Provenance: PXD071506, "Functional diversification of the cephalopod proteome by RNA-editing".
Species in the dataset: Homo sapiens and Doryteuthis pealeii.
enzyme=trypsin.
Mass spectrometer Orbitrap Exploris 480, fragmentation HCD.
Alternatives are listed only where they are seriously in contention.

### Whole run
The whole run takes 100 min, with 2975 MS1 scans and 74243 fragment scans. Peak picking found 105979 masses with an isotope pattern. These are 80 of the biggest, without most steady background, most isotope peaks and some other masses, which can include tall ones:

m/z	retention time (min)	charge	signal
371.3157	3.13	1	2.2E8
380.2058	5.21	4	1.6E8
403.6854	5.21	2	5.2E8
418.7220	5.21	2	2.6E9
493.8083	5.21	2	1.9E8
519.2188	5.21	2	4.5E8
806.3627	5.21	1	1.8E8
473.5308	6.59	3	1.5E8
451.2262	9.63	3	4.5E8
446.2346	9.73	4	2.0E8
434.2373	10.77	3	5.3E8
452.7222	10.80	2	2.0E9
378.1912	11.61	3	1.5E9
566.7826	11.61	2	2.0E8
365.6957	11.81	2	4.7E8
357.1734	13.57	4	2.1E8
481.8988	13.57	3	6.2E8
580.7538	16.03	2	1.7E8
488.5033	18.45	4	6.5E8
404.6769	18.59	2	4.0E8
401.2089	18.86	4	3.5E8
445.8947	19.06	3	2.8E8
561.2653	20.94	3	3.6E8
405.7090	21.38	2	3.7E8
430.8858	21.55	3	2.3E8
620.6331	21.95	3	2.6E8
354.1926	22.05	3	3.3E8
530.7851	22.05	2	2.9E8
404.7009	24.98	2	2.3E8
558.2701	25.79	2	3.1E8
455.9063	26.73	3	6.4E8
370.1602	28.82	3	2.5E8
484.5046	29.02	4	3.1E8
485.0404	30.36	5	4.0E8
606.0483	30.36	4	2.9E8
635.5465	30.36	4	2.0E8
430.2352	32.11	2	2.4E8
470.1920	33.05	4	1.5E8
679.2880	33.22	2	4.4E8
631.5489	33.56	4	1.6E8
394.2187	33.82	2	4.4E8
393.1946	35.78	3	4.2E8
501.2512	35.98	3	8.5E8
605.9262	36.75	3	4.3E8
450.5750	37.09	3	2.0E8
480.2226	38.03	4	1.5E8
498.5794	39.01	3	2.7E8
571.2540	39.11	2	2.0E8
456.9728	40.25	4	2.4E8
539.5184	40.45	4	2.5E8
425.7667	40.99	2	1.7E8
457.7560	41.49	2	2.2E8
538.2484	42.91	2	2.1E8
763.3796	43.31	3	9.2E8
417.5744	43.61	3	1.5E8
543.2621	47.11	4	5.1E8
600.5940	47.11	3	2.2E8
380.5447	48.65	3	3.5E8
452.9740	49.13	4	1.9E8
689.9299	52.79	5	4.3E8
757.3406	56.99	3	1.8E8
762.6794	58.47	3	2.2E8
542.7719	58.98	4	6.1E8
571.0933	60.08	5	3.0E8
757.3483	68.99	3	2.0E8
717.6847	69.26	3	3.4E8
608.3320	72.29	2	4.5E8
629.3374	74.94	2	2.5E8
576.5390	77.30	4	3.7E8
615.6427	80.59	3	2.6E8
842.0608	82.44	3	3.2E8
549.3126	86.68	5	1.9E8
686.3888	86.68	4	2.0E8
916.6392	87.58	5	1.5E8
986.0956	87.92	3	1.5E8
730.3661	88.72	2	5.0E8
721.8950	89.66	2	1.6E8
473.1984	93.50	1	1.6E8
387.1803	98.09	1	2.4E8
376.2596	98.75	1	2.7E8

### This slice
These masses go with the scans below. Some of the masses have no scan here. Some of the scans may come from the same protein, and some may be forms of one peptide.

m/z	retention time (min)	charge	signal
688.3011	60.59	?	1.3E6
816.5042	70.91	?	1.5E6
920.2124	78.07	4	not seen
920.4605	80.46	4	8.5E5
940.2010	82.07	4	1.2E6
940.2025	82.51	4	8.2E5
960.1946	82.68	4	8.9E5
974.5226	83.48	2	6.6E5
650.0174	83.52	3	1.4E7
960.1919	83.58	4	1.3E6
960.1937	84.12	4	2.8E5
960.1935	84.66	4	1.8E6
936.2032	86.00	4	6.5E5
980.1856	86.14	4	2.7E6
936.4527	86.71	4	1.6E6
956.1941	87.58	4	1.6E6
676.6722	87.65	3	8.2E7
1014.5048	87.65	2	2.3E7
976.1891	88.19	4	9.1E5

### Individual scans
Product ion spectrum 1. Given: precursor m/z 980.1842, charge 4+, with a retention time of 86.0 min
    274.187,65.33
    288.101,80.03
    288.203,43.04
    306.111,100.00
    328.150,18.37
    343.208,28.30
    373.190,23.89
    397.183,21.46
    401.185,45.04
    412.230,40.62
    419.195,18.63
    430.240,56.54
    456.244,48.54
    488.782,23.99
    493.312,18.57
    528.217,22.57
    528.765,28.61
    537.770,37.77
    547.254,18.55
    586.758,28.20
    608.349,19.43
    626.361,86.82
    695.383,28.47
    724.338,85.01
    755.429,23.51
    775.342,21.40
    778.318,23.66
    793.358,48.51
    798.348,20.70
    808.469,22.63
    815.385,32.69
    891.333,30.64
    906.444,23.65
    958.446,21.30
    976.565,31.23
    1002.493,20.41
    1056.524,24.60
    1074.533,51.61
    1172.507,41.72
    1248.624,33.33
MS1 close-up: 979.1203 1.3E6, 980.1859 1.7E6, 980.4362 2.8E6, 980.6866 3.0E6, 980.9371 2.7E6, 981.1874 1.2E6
Assignments: 274.187 [y2]; 288.101 [b3-H2O]; 306.111 [b3]; 328.150 [PTE internal]; 343.208 [y3-H3PO4]; 397.183 [y7-H3PO4^2+]; 401.185 [b4-H2O]; 419.195 [b4]; 430.240 [y4-H3PO4]; 456.244 [PTEK internal]; 528.217 [y4]; 537.770 [y10-H3PO4^2+]; 547.254 [b5]; 586.758 [y10^2+]; 626.361 [y6-H3PO4]; 724.338 [y6]; 778.318 [b7]; 793.358 [y7-H3PO4]; 891.333 [y7]; 906.444 [y8-H3PO4]; 1074.533 [y10-H3PO4]; 1172.507 [y10]
Sequence: AM[Oxidation]SLQC[Carbamidomethyl]APTEKPLS[Phospho]DTIKS[Phospho]PVVSEPAIS[Phospho]PVSS[Phospho]VR
Confidence: 0.25
Alternatives: AM[Oxidation]SLQC[Carbamidomethyl]APTEKPLSDTIKS[Phospho]PVVS[Phospho]EPAIS[Phospho]PVSS[Phospho]VR, 0.20; AM[Oxidation]SLQC[Carbamidomethyl]APTEKPLSDT[Phospho]IKS[Phospho]PVVSEPAIS[Phospho]PVSS[Phospho]VR, 0.15; AM[Oxidation]SLQC[Carbamidomethyl]APT[Phospho]EKPLSDTIKS[Phospho]PVVSEPAIS[Phospho]PVSS[Phospho]VR, 0.10
These differ only in where the modification sits.
Protein: Neurofilament protein (NF220, Q25388, Doryteuthis pealeii), if the peptide is right

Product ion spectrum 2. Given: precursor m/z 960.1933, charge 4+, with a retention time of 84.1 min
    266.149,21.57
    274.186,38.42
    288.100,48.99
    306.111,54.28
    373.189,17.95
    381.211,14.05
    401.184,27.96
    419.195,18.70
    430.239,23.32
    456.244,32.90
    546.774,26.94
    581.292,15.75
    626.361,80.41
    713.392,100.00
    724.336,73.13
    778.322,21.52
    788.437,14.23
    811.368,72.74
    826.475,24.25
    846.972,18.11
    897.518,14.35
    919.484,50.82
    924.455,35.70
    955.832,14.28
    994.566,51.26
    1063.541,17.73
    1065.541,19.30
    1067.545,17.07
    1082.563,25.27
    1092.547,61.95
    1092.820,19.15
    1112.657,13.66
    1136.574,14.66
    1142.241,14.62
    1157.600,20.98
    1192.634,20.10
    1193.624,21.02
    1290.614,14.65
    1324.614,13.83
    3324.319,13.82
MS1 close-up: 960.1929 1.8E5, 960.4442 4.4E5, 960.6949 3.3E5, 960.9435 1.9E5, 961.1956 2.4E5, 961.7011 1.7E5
Assignments: 274.186 [y2]; 288.100 [b3-H2O]; 306.111 [b3]; 401.184 [b4-H2O]; 419.195 [b4]; 430.239 [y4-H3PO4]; 456.244 [PTEK internal]; 546.774 [y10^2+]; 626.361 [y6-H3PO4]; 713.392 [y7-H3PO4]; 724.336 [y6]; 778.322 [b7]; 811.368 [y7]; 826.475 [y8-H3PO4]; 897.518 [y9-H3PO4]; 924.455 [y8]; 994.566 [y10-H3PO4]; 1065.541 [y20-H3PO4^2+]; 1092.547 [y10]; 1290.614 [y12-H2O]; 1324.614 [b24-H3PO4^2+]
Sequence: AM[Oxidation]SLQC[Carbamidomethyl]APTEKPLS[Phospho]DTIKS[Phospho]PVVSEPAISPVSS[Phospho]VR
Confidence: 0.25
Alternatives: AM[Oxidation]SLQC[Carbamidomethyl]APT[Phospho]EKPLSDTIKS[Phospho]PVVSEPAISPVSS[Phospho]VR, 0.15; AM[Oxidation]SLQC[Carbamidomethyl]APTEKPLS[Phospho]DTIKSPVVS[Phospho]EPAISPVSS[Phospho]VR, 0.10; AM[Oxidation]SLQC[Carbamidomethyl]APTEKPLS[Phospho]DTIKS[Phospho]PVVSEPAISPVS[Phospho]SVR, 0.05
These differ only in where the modification sits.
Protein: Neurofilament protein (NF220, Q25388, Doryteuthis pealeii), if the peptide is right

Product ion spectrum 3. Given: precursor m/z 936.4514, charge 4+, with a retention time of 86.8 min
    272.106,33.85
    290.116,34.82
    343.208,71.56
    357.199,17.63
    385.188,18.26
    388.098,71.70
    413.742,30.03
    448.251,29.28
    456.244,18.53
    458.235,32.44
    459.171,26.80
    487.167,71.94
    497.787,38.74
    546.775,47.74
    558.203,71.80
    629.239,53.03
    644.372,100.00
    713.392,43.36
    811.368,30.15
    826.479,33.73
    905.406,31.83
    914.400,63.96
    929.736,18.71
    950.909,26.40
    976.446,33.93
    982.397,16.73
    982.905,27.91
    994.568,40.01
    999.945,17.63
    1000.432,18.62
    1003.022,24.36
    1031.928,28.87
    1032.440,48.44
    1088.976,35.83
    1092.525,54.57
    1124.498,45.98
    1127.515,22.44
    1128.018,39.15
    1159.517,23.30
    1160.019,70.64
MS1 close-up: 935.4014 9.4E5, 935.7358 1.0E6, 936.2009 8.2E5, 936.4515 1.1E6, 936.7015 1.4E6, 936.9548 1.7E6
Assignments: 272.106 [b3-H2O]; 290.116 [b3]; 343.208 [y3-H2O]; 357.199 [y7-H3PO4^2+]; 385.188 [b4-H2O]; 413.742 [y8-H3PO4^2+]; 448.251 [y4]; 456.244 [PTEK internal]; 497.787 [y10-H3PO4^2+]; 546.775 [y10^2+]; 644.372 [y6]; 713.392 [y7-H3PO4]; 811.368 [y7]; 826.479 [y8-H3PO4]; 994.568 [y10-H3PO4]
Sequence: AMSLQC[Carbamidomethyl]APTEKPLSDTIKS[Phospho]PVVSEPAIS[Phospho]PVSSVR with an M+1 precursor
Confidence: 0.30
Alternatives: AMSLQC[Carbamidomethyl]APTEKPLS[Phospho]DTIKSPVVSEPAIS[Phospho]PVSSVR with an M+1 precursor, 0.10; AMSLQC[Carbamidomethyl]APTEKPLSDTIKSPVVS[Phospho]EPAIS[Phospho]PVSSVR with an M+1 precursor, 0.05
These differ only in where the modification sits.
Protein: Neurofilament protein (NF220, Q25388, Doryteuthis pealeii), if the peptide is right

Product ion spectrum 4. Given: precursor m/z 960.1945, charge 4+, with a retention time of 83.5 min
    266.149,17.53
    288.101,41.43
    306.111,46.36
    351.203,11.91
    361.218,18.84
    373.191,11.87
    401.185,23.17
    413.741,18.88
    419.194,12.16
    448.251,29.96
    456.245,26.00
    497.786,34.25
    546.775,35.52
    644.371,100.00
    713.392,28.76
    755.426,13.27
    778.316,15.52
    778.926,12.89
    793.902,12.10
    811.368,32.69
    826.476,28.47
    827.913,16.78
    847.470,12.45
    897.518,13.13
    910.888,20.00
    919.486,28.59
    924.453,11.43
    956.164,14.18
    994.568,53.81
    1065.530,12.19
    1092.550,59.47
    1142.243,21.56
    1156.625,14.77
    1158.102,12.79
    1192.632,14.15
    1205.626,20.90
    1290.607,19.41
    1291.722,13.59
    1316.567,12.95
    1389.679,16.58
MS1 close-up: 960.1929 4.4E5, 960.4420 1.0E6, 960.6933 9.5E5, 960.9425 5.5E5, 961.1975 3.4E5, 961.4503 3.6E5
Assignments: 288.101 [b3-H2O]; 306.111 [b3]; 361.218 [y3]; 401.185 [b4-H2O]; 413.741 [y8-H3PO4^2+]; 419.194 [b4]; 448.251 [y4]; 456.245 [PTEK internal]; 497.786 [y10-H3PO4^2+]; 546.775 [y10^2+]; 644.371 [y6]; 713.392 [y7-H3PO4]; 778.316 [b7]; 811.368 [y7]; 826.476 [y8-H3PO4]; 897.518 [y9-H3PO4]; 924.453 [y8]; 994.568 [y10-H3PO4]; 1092.550 [y10]; 1290.607 [y12-H3PO4]; 1389.679 [y13-H3PO4]
Sequence: AM[Oxidation]SLQC[Carbamidomethyl]APTEKPLSDTIKS[Phospho]PVVS[Phospho]EPAIS[Phospho]PVSSVR
Confidence: 0.40
Alternatives: AM[Oxidation]SLQC[Carbamidomethyl]APTEKPLS[Phospho]DTIKSPVVS[Phospho]EPAIS[Phospho]PVSSVR, 0.15; AM[Oxidation]SLQC[Carbamidomethyl]APT[Phospho]EKPLSDTIKSPVVS[Phospho]EPAIS[Phospho]PVSSVR, 0.10; AM[Oxidation]SLQC[Carbamidomethyl]APTEKPLS[Phospho]DTIKS[Phospho]PVVSEPAIS[Phospho]PVSSVR, 0.05
These differ only in where the modification sits.
Protein: Neurofilament protein (NF220, Q25388, Doryteuthis pealeii), if the peptide is right

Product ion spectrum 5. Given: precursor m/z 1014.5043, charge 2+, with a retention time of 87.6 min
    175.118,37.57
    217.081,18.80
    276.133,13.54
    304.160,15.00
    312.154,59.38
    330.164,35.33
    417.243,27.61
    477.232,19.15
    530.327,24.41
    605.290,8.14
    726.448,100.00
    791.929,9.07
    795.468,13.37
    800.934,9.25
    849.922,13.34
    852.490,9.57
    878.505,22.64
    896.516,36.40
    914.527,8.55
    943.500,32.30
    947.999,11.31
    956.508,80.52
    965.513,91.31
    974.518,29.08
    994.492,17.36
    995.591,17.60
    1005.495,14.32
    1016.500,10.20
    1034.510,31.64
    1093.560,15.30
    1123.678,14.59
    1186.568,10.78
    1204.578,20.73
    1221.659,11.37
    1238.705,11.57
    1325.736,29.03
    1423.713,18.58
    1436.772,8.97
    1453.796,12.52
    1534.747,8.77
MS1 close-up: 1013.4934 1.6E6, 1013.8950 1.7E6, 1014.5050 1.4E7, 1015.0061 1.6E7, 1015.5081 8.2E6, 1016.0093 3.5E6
Assignments: 175.118 [y1]; 217.081 [b2]; 276.133 [FQ internal]; 304.160 [y2]; 312.154 [b3-H2O]; 330.164 [b3]; 417.243 [y3]; 477.232 [b4]; 530.327 [y4]; 605.290 [b5]; 726.448 [y6]; 795.468 [y7-H3PO4]; 800.934 [y14-H3PO4^2+]; 849.922 [y14^2+]; 896.516 [y8-H3PO4]; 965.513 [prec-H3PO4^2+]; 994.492 [y8]; 995.591 [y9-H3PO4]; 1005.495 [prec-H2O^2+]; 1016.500 [b9-H2O]; 1034.510 [b9]; 1093.560 [y9]; 1123.678 [y10-H3PO4]; 1204.578 [b11-H3PO4]; 1221.659 [y10]; 1238.705 [y11-H3PO4]; 1325.736 [y12-H3PO4]; 1423.713 [y12]; 1453.796 [y13-H3PO4]; 1534.747 [y13-NH3]
Sequence: DTLFQSDKVTS[Phospho]PVLLER
Confidence: 0.99
Protein: Neurofilament protein (NF220, Q25388, Doryteuthis pealeii)

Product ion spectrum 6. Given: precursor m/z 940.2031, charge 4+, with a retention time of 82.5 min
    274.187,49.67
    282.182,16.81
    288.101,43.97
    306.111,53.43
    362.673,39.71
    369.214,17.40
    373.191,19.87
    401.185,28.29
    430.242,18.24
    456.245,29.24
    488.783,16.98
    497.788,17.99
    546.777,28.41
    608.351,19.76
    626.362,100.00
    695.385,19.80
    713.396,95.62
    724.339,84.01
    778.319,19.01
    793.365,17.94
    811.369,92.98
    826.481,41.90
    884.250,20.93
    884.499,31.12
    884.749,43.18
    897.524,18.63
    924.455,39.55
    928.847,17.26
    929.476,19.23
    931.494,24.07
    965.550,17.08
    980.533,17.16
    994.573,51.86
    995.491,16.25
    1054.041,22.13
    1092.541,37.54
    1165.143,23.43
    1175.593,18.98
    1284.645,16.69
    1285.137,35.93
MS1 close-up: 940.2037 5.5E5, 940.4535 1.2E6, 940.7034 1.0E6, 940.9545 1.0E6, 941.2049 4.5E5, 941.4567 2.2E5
Assignments: 274.187 [y2]; 282.182 [PAI internal]; 288.101 [b3-H2O]; 306.111 [b3]; 362.673 [y6^2+]; 369.214 [PAIS internal]; 401.185 [b4-H2O]; 430.242 [y4-H3PO4]; 456.245 [PTEK internal]; 497.788 [y10-H3PO4^2+]; 546.777 [y10^2+]; 626.362 [y6-H3PO4]; 713.396 [y7-H3PO4]; 724.339 [y6]; 778.319 [b7]; 793.365 [y7-H2O]; 811.369 [y7]; 826.481 [y8-H3PO4]; 924.455 [y8]; 994.573 [y10-H3PO4]; 995.491 [y9]; 1092.541 [y10]; 1284.645 [b24-H3PO4^2+]; 1285.137 [b24-H3PO4^2+ M+1]
Sequence: AM[Oxidation]SLQC[Carbamidomethyl]APTEKPLSDTIKS[Phospho]PVVSEPAISPVSS[Phospho]VR
Confidence: 0.40
Alternatives: AM[Oxidation]SLQC[Carbamidomethyl]APTEKPLSDTIKS[Phospho]PVVSEPAISPVS[Phospho]SVR, 0.15; AM[Oxidation]SLQC[Carbamidomethyl]APTEKPLS[Phospho]DTIKSPVVSEPAISPVSS[Phospho]VR, 0.10; AM[Oxidation]SLQC[Carbamidomethyl]APTEKPLSDTIKSPVVS[Phospho]EPAISPVSS[Phospho]VR, 0.05
These differ only in where the modification sits.
Protein: Neurofilament protein (NF220, Q25388, Doryteuthis pealeii), if the peptide is right

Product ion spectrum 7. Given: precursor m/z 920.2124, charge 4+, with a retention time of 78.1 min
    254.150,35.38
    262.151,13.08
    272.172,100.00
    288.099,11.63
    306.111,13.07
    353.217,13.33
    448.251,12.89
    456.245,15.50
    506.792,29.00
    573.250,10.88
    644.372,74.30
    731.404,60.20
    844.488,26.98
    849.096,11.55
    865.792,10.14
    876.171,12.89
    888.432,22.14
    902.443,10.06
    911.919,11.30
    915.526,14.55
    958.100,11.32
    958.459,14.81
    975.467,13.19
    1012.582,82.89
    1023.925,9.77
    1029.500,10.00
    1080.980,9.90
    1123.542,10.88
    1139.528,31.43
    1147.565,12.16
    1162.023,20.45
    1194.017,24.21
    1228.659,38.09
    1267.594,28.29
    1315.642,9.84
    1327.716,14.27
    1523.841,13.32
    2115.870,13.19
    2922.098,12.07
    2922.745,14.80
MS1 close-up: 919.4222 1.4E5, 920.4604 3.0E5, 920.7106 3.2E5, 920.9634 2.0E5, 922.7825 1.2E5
Assignments: 288.099 [b3-H2O]; 306.111 [b3]; 448.251 [y4]; 456.245 [PTEK internal]; 506.792 [y10^2+]; 644.372 [y6]; 731.404 [y7]; 844.488 [y8]; 902.443 [y33^4+]; 915.526 [y9]; 1012.582 [y10]; 1228.659 [y12]; 1327.716 [y13]; 1523.841 [y15]
Sequence: AM[Oxidation]SLQC[Carbamidomethyl]APTEKPLSDTIKS[Phospho]PVVSEPAISPVSSVR
Confidence: 0.50
Alternatives: AM[Oxidation]SLQC[Carbamidomethyl]APTEKPLS[Phospho]DTIKSPVVSEPAISPVSSVR, 0.20; AM[Oxidation]SLQC[Carbamidomethyl]APTEKPLSDT[Phospho]IKSPVVSEPAISPVSSVR, 0.10; AM[Oxidation]SLQC[Carbamidomethyl]APT[Phospho]EKPLSDTIKSPVVSEPAISPVSSVR, 0.10
These differ only in where the modification sits.
Protein: Neurofilament protein (NF220, Q25388, Doryteuthis pealeii)

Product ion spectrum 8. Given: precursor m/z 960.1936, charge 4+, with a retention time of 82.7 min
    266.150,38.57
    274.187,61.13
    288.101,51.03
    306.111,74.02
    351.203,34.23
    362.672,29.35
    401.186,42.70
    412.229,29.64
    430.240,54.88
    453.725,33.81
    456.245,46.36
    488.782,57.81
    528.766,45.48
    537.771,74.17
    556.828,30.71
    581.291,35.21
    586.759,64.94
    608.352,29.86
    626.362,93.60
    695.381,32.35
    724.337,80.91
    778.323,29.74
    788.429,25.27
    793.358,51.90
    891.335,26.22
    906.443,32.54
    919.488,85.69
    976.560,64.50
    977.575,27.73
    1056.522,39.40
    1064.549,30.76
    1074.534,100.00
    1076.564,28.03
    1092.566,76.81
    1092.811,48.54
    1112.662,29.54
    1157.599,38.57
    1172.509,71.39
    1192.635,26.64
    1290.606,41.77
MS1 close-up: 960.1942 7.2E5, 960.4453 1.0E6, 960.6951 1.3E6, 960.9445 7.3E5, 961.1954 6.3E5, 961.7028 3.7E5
Assignments: 274.187 [y2]; 288.101 [b3-H2O]; 306.111 [b3]; 362.672 [y6^2+]; 401.186 [b4-H2O]; 430.240 [y4-H3PO4]; 453.725 [y8-H3PO4^2+]; 456.245 [PTEK internal]; 537.771 [y10-H3PO4^2+]; 586.759 [y10^2+]; 626.362 [y6-H3PO4]; 724.337 [y6]; 778.323 [b7]; 793.358 [y7-H3PO4]; 891.335 [y7]; 906.443 [y8-H3PO4]; 1074.534 [y10-H3PO4]; 1172.509 [y10]; 1290.606 [y12-H3PO4]
Sequence: AM[Oxidation]SLQC[Carbamidomethyl]APTEKPLSDTIKS[Phospho]PVVSEPAIS[Phospho]PVSS[Phospho]VR
Confidence: 0.45
Alternatives: AM[Oxidation]SLQC[Carbamidomethyl]APTEKPLSDTIKS[Phospho]PVVSEPAIS[Phospho]PVS[Phospho]SVR, 0.15; AM[Oxidation]SLQC[Carbamidomethyl]APTEKPLS[Phospho]DTIKSPVVSEPAIS[Phospho]PVSS[Phospho]VR, 0.10; AM[Oxidation]SLQC[Carbamidomethyl]APTEKPLSDT[Phospho]IKSPVVSEPAIS[Phospho]PVSS[Phospho]VR, 0.05
These differ only in where the modification sits.
Protein: Neurofilament protein (NF220, Q25388, Doryteuthis pealeii), if the peptide is right

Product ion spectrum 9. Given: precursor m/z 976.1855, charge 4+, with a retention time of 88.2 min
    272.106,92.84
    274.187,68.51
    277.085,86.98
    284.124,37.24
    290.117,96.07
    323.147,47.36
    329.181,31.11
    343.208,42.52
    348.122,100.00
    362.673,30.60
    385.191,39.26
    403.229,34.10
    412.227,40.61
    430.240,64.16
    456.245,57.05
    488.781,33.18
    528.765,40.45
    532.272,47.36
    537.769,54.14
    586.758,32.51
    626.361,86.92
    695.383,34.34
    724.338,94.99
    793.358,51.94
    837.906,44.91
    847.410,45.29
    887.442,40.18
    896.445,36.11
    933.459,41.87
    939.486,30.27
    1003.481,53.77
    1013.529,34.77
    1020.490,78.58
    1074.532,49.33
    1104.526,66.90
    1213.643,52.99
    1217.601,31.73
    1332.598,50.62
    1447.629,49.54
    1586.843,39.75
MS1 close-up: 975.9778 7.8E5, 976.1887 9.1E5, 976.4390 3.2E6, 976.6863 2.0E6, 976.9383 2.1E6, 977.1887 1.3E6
Assignments: 272.106 [b3-H2O]; 274.187 [y2]; 290.117 [b3]; 329.181 [SLQ internal]; 343.208 [y3-H3PO4]; 362.673 [y6^2+]; 385.191 [b4-H2O]; 430.240 [y4-H3PO4]; 456.245 [PTEK internal]; 537.769 [y10-H3PO4^2+]; 586.758 [y10^2+]; 626.361 [y6-H3PO4]; 724.338 [y6]; 793.358 [y7-H3PO4]; 1074.532 [y10-H3PO4]; 1217.601 [b22^2+]
Sequence: AMSLQC[Carbamidomethyl]APTEKPLSDTIKS[Phospho]PVVS[Phospho]EPAIS[Phospho]PVSS[Phospho]VR
Confidence: 0.20
Alternatives: AMSLQC[Carbamidomethyl]APTEKPLS[Phospho]DTIKS[Phospho]PVVSEPAIS[Phospho]PVSS[Phospho]VR, 0.05; AMS[Phospho]LQC[Carbamidomethyl]APTEKPLSDTIKS[Phospho]PVVSEPAIS[Phospho]PVSS[Phospho]VR, 0.05
These differ only in where the modification sits.
Protein: Neurofilament protein (NF220, Q25388, Doryteuthis pealeii), if the peptide is right

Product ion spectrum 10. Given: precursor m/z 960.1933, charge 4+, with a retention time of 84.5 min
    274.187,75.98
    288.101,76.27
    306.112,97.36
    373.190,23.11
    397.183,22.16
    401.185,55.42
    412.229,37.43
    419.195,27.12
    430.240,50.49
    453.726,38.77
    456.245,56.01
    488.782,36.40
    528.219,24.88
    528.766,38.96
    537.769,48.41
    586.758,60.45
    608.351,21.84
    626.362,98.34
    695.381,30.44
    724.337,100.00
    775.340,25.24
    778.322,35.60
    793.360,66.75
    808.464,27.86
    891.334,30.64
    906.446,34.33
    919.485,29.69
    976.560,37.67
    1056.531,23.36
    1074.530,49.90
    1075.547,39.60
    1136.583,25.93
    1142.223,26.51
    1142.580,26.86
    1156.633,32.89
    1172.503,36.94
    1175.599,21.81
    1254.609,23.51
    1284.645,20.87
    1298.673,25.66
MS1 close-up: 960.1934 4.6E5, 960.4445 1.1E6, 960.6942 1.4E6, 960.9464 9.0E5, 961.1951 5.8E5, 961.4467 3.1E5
Assignments: 274.187 [y2]; 288.101 [b3-H2O]; 306.112 [b3]; 397.183 [y7-H3PO4^2+]; 401.185 [b4-H2O]; 419.195 [b4]; 430.240 [y4-H3PO4]; 453.726 [y8-H3PO4^2+]; 456.245 [PTEK internal]; 528.219 [y4]; 537.769 [y10-H3PO4^2+]; 586.758 [y10^2+]; 626.362 [y6-H3PO4]; 724.337 [y6]; 778.322 [b7]; 793.360 [y7-H3PO4]; 891.334 [y7]; 906.446 [y8-H3PO4]; 1074.530 [y10-H3PO4]; 1172.503 [y10]; 1284.645 [b24-H3PO4^2+]
Sequence: AM[Oxidation]SLQC[Carbamidomethyl]APTEKPLSDTIKS[Phospho]PVVSEPAIS[Phospho]PVSS[Phospho]VR
Confidence: 0.40
Alternatives: AM[Oxidation]SLQC[Carbamidomethyl]APTEKPLSDTIKS[Phospho]PVVSEPAIS[Phospho]PVS[Phospho]SVR, 0.15; AM[Oxidation]SLQC[Carbamidomethyl]APTEKPLS[Phospho]DTIKSPVVSEPAIS[Phospho]PVSS[Phospho]VR, 0.10; AM[Oxidation]SLQC[Carbamidomethyl]APTEKPLSDT[Phospho]IKSPVVSEPAIS[Phospho]PVSS[Phospho]VR, 0.05
These differ only in where the modification sits.
Protein: Neurofilament protein (NF220, Q25388, Doryteuthis pealeii), if the peptide is right

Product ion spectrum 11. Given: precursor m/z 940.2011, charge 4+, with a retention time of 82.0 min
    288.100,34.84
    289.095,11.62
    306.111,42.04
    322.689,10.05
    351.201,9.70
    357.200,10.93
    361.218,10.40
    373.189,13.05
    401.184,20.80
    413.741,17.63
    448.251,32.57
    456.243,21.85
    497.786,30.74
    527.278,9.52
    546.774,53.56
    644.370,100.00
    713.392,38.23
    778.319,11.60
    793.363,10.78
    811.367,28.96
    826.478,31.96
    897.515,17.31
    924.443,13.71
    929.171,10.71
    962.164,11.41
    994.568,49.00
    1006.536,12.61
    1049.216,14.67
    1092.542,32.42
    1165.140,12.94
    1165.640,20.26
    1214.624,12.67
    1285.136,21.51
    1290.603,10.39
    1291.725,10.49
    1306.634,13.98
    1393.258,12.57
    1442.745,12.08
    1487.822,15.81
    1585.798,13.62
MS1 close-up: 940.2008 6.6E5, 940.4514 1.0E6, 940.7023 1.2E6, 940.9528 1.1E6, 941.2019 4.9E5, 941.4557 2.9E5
Assignments: 288.100 [b3-H2O]; 289.095 [QC[Carbamidomethyl] internal]; 306.111 [b3]; 322.689 [y6^2+]; 357.200 [y7-H3PO4^2+]; 361.218 [y3]; 401.184 [b4-H2O]; 413.741 [y8-H3PO4^2+]; 448.251 [y4]; 456.243 [PTEK internal]; 497.786 [y10-H3PO4^2+]; 546.774 [y10^2+]; 644.370 [y6]; 713.392 [y7-H3PO4]; 778.319 [b7]; 793.363 [y7-H2O]; 811.367 [y7]; 826.478 [y8-H3PO4]; 897.515 [y9-H3PO4]; 924.443 [y8]; 994.568 [y10-H3PO4]; 1092.542 [y10]; 1290.603 [y12-H3PO4]; 1585.798 [y15-H3PO4]
Sequence: AM[Oxidation]SLQC[Carbamidomethyl]APTEKPLSDTIKSPVVS[Phospho]EPAIS[Phospho]PVSSVR
Confidence: 0.35
Alternatives: AM[Oxidation]SLQC[Carbamidomethyl]APTEKPLSDTIKS[Phospho]PVVSEPAIS[Phospho]PVSSVR, 0.35; AM[Oxidation]SLQC[Carbamidomethyl]APTEKPLS[Phospho]DTIKSPVVSEPAIS[Phospho]PVSSVR, 0.10; AM[Oxidation]SLQC[Carbamidomethyl]APT[Phospho]EKPLSDTIKSPVVSEPAIS[Phospho]PVSSVR, 0.05
These differ only in where the modification sits.
Protein: Neurofilament protein (NF220, Q25388, Doryteuthis pealeii)

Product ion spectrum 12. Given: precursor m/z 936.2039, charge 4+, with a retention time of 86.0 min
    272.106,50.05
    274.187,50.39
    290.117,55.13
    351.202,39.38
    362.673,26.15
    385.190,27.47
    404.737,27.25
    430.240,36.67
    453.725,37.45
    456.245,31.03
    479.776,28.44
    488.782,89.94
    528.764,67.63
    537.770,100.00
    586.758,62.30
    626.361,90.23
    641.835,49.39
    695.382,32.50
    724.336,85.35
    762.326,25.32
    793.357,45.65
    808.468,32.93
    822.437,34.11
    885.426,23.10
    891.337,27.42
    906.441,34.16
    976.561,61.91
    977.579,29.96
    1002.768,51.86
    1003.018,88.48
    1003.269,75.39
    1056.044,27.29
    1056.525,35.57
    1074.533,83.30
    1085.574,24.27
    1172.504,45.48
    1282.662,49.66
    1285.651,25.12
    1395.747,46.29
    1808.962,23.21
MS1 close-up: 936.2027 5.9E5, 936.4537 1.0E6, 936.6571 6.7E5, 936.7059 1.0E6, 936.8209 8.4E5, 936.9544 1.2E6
Assignments: 272.106 [b3-H2O]; 274.187 [y2]; 290.117 [b3]; 362.673 [y6^2+]; 385.190 [b4-H2O]; 430.240 [y4-H3PO4]; 453.725 [y8-H3PO4^2+]; 456.245 [PTEK internal]; 537.770 [y10-H3PO4^2+]; 586.758 [y10^2+]; 626.361 [y6-H3PO4]; 724.336 [y6]; 762.326 [b7]; 793.357 [y7-H3PO4]; 891.337 [y7]; 906.441 [y8-H3PO4]; 1074.533 [y10-H3PO4]; 1172.504 [y10]; 1285.651 [b24^2+]
Sequence: AMSLQC[Carbamidomethyl]APTEKPLSDTIKSPVVSEPAIS[Phospho]PVSS[Phospho]VR
Confidence: 0.45
Alternatives: AMSLQC[Carbamidomethyl]APTEKPLSDTIKSPVVSEPAIS[Phospho]PVS[Phospho]SVR, 0.10
These differ only in where the modification sits.
Protein: Neurofilament protein (NF220, Q25388, Doryteuthis pealeii), if the peptide is right

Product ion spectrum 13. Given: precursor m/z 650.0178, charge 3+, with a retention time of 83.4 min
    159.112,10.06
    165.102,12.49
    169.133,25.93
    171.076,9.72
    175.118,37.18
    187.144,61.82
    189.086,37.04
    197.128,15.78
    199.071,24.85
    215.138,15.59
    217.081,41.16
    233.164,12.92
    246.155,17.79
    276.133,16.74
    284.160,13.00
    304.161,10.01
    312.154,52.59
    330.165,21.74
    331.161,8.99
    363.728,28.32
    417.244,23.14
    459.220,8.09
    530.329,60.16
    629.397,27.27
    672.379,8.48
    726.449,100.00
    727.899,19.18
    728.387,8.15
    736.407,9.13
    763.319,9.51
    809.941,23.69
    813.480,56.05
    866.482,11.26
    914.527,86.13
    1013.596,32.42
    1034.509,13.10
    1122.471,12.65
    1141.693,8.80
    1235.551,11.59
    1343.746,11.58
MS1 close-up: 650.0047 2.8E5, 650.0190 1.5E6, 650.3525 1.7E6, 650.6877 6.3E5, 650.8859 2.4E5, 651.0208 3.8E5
Relative to scan 5, this peptide measures about 79.96 Da lighter. Shared peaks include scan 5's b2, b3, b9, y1, y2, y3, y4 and y6. Shifted by that mass, divided by the ion's charge: scan 5's y8 to 914.527, y9 to 1013.596, y10 to 1141.693, y12 to 1343.746, y14^2+ to 809.941.
Assignments: 169.133 [PV-CO internal]; 175.118 [y1]; 187.144 [TL-CO internal]; 189.086 [a2]; 197.128 [PV internal]; 199.071 [b2-H2O]; 215.138 [TL internal]; 217.081 [b2]; 276.133 [FQ internal]; 284.160 [SPV internal]; 304.161 [y2]; 312.154 [b3-H2O]; 330.165 [b3]; 331.161 [SDK internal]; 363.728 [y6^2+]; 417.244 [y3]; 459.220 [b4-H2O]; 530.329 [y4]; 629.397 [y5]; 672.379 [y12^2+]; 726.449 [y6]; 727.899 [y13-NH3^2+]; 736.407 [y13^2+]; 809.941 [y14^2+]; 813.480 [y7]; 866.482 [y15^2+]; 914.527 [y8]; 1013.596 [y9]; 1034.509 [b9]; 1141.693 [y10]; 1343.746 [y12]
Sequence: DTLFQSDKVTSPVLLER
Confidence: 0.99
Protein: Neurofilament protein (NF220, Q25388, Doryteuthis pealeii)

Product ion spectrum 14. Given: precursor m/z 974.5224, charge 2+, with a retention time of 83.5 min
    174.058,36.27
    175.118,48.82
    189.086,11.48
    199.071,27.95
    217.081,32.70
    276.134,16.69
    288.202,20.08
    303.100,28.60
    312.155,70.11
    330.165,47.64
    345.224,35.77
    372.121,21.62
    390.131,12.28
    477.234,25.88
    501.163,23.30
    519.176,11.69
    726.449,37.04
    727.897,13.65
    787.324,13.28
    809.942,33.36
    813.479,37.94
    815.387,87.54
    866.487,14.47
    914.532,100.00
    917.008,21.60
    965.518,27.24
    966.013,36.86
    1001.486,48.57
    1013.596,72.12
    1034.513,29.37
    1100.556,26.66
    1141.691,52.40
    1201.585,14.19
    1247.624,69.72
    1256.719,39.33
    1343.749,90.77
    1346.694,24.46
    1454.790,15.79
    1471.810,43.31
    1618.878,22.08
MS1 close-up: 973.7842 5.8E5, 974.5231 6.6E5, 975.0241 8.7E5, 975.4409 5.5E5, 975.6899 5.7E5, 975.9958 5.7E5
The same neutral mass as scan 13, at another charge and at about the same time. The peaks in common include that scan's y6, y7, y8, y9, y10, y12, y14^2+ and y15^2+.
Assignments: 175.118 [y1]; 189.086 [a2]; 199.071 [b2-H2O]; 217.081 [b2]; 276.134 [FQ internal]; 312.155 [b3-H2O]; 330.165 [b3]; 477.234 [b4]; 726.449 [y6]; 727.897 [y13-NH3^2+]; 809.942 [y14^2+]; 813.479 [y7]; 866.487 [y15^2+]; 914.532 [y8]; 917.008 [y16^2+]; 965.518 [prec-H2O^2+]; 966.013 [prec-NH3^2+]; 1013.596 [y9]; 1034.513 [b9]; 1141.691 [y10]; 1256.719 [y11]; 1343.749 [y12]; 1454.790 [y13-NH3]; 1471.810 [y13]; 1618.878 [y14]
Sequence: DTLFQSDKVTSPVLLER
Confidence: 0.99
Protein: Neurofilament protein (NF220, Q25388, Doryteuthis pealeii)

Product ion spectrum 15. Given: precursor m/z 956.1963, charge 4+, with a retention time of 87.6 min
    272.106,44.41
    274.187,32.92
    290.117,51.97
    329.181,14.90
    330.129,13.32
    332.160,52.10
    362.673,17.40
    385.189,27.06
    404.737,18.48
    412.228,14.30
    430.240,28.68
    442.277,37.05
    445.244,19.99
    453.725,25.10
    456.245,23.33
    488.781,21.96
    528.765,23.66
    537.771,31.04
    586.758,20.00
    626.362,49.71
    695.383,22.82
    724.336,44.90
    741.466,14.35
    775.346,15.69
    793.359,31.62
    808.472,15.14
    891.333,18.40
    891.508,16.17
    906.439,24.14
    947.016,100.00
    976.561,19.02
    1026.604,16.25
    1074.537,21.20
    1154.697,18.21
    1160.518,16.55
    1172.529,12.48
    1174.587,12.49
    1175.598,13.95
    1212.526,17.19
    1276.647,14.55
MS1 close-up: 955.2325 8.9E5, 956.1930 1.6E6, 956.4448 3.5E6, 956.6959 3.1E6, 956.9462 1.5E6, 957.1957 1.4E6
Assignments: 272.106 [b3-H2O]; 274.187 [y2]; 290.117 [b3]; 329.181 [SLQ internal]; 362.673 [y6^2+]; 385.189 [b4-H2O]; 430.240 [y4-H3PO4]; 453.725 [y8-H3PO4^2+]; 456.245 [PTEK internal]; 537.771 [y10-H3PO4^2+]; 586.758 [y10^2+]; 626.362 [y6-H3PO4]; 724.336 [y6]; 793.359 [y7-H3PO4]; 891.333 [y7]; 906.439 [y8-H3PO4]; 1074.537 [y10-H3PO4]; 1276.647 [b24-H3PO4^2+]
Sequence: AMSLQC[Carbamidomethyl]APTEKPLSDTIKS[Phospho]PVVSEPAIS[Phospho]PVSS[Phospho]VR
Confidence: 0.20
Alternatives: AMSLQC[Carbamidomethyl]APTEKPLSDTIKS[Phospho]PVVSEPAIS[Phospho]PVS[Phospho]SVR, 0.10; AMSLQC[Carbamidomethyl]APTEKPLS[Phospho]DTIKSPVVSEPAIS[Phospho]PVSS[Phospho]VR, 0.05
These differ only in where the modification sits.
Protein: Neurofilament protein (NF220, Q25388, Doryteuthis pealeii), if the peptide is right

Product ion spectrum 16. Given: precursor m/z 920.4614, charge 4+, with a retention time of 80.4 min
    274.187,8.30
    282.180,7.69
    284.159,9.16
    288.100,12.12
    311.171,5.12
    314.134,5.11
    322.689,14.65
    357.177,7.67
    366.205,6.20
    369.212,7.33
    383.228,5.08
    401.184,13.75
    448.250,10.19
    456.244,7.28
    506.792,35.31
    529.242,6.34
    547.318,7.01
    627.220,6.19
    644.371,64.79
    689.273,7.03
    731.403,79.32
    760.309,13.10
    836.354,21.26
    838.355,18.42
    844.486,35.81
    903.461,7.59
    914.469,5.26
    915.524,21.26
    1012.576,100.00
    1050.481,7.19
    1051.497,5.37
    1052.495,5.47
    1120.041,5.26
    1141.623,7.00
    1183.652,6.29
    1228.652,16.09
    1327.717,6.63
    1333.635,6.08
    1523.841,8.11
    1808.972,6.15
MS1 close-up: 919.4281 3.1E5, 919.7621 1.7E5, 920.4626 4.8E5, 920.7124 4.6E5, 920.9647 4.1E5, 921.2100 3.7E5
Assignments: 274.187 [y2]; 282.180 [PAI internal]; 284.159 [SPV internal]; 288.100 [b3-H3PO4]; 314.134 [SEP internal]; 322.689 [y6^2+]; 366.205 [y7^2+]; 369.212 [PAIS internal]; 383.228 [SPVV internal]; 401.184 [b4-H3PO4]; 448.250 [y4]; 456.244 [PTEK internal]; 506.792 [y10^2+]; 529.242 [b5-H3PO4]; 547.318 [y5]; 627.220 [b5]; 644.371 [y6]; 689.273 [b6-H3PO4]; 731.403 [y7]; 760.309 [b7-H3PO4]; 844.486 [y8]; 915.524 [y9]; 1012.576 [y10]; 1141.623 [y11]; 1228.652 [y12]; 1327.717 [y13]; 1333.635 [b24^2+]; 1523.841 [y15]
Sequence: AM[Oxidation]S[Phospho]LQC[Carbamidomethyl]APTEKPLSDTIKSPVVSEPAISPVSSVR with an M+1 precursor
Confidence: 0.98
Protein: Neurofilament protein (NF220, Q25388, Doryteuthis pealeii)

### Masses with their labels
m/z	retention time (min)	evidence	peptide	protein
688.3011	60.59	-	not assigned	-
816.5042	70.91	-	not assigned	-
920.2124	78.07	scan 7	AM[Oxidation]SLQC[Carbamidomethyl]APTEKPLSDTIKS[Phospho]PVVSEPAISPVSSVR (site uncertain)	NF220
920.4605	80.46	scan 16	AM[Oxidation]S[Phospho]LQC[Carbamidomethyl]APTEKPLSDTIKSPVVSEPAISPVSSVR with an M+1 precursor	NF220
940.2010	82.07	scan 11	AM[Oxidation]SLQC[Carbamidomethyl]APTEKPLSDTIKSPVVS[Phospho]EPAIS[Phospho]PVSSVR (site uncertain)	NF220
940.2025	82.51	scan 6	AM[Oxidation]SLQC[Carbamidomethyl]APTEKPLSDTIKS[Phospho]PVVSEPAISPVSS[Phospho]VR (only a guess)	NF220, if the peptide is right
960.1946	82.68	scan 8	AM[Oxidation]SLQC[Carbamidomethyl]APTEKPLSDTIKS[Phospho]PVVSEPAIS[Phospho]PVSS[Phospho]VR (only a guess)	NF220, if the peptide is right
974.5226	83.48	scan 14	DTLFQSDKVTSPVLLER	NF220
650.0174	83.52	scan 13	DTLFQSDKVTSPVLLER	NF220
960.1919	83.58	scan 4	AM[Oxidation]SLQC[Carbamidomethyl]APTEKPLSDTIKS[Phospho]PVVS[Phospho]EPAIS[Phospho]PVSSVR (only a guess)	NF220, if the peptide is right
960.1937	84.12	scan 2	AM[Oxidation]SLQC[Carbamidomethyl]APTEKPLS[Phospho]DTIKS[Phospho]PVVSEPAISPVSS[Phospho]VR (only a guess)	NF220, if the peptide is right
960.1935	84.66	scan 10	AM[Oxidation]SLQC[Carbamidomethyl]APTEKPLSDTIKS[Phospho]PVVSEPAIS[Phospho]PVSS[Phospho]VR (only a guess)	NF220, if the peptide is right
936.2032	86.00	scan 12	AMSLQC[Carbamidomethyl]APTEKPLSDTIKSPVVSEPAIS[Phospho]PVSS[Phospho]VR (only a guess)	NF220, if the peptide is right
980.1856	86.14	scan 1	AM[Oxidation]SLQC[Carbamidomethyl]APTEKPLS[Phospho]DTIKS[Phospho]PVVSEPAIS[Phospho]PVSS[Phospho]VR (only a guess)	NF220, if the peptide is right
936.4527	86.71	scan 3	AMSLQC[Carbamidomethyl]APTEKPLSDTIKS[Phospho]PVVSEPAIS[Phospho]PVSSVR with an M+1 precursor (only a guess)	NF220, if the peptide is right
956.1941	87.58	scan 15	AMSLQC[Carbamidomethyl]APTEKPLSDTIKS[Phospho]PVVSEPAIS[Phospho]PVSS[Phospho]VR (only a guess)	NF220, if the peptide is right
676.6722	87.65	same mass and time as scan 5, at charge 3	DTLFQSDKVTS[Phospho]PVLLER	NF220
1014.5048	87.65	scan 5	DTLFQSDKVTS[Phospho]PVLLER	NF220
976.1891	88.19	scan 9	AMSLQC[Carbamidomethyl]APTEKPLSDTIKS[Phospho]PVVS[Phospho]EPAIS[Phospho]PVSS[Phospho]VR (only a guess)	NF220, if the peptide is right

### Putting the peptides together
- Scans 5, 7, 11, 13, 14 and 16: 2 peptides of Neurofilament protein (NF220, Q25388, Doryteuthis pealeii). These scans cover residues 654-704 of its 1200 residues. Scans 1, 2, 3, 4, 6, 8, 9, 10, 12 and 15 may belong here too.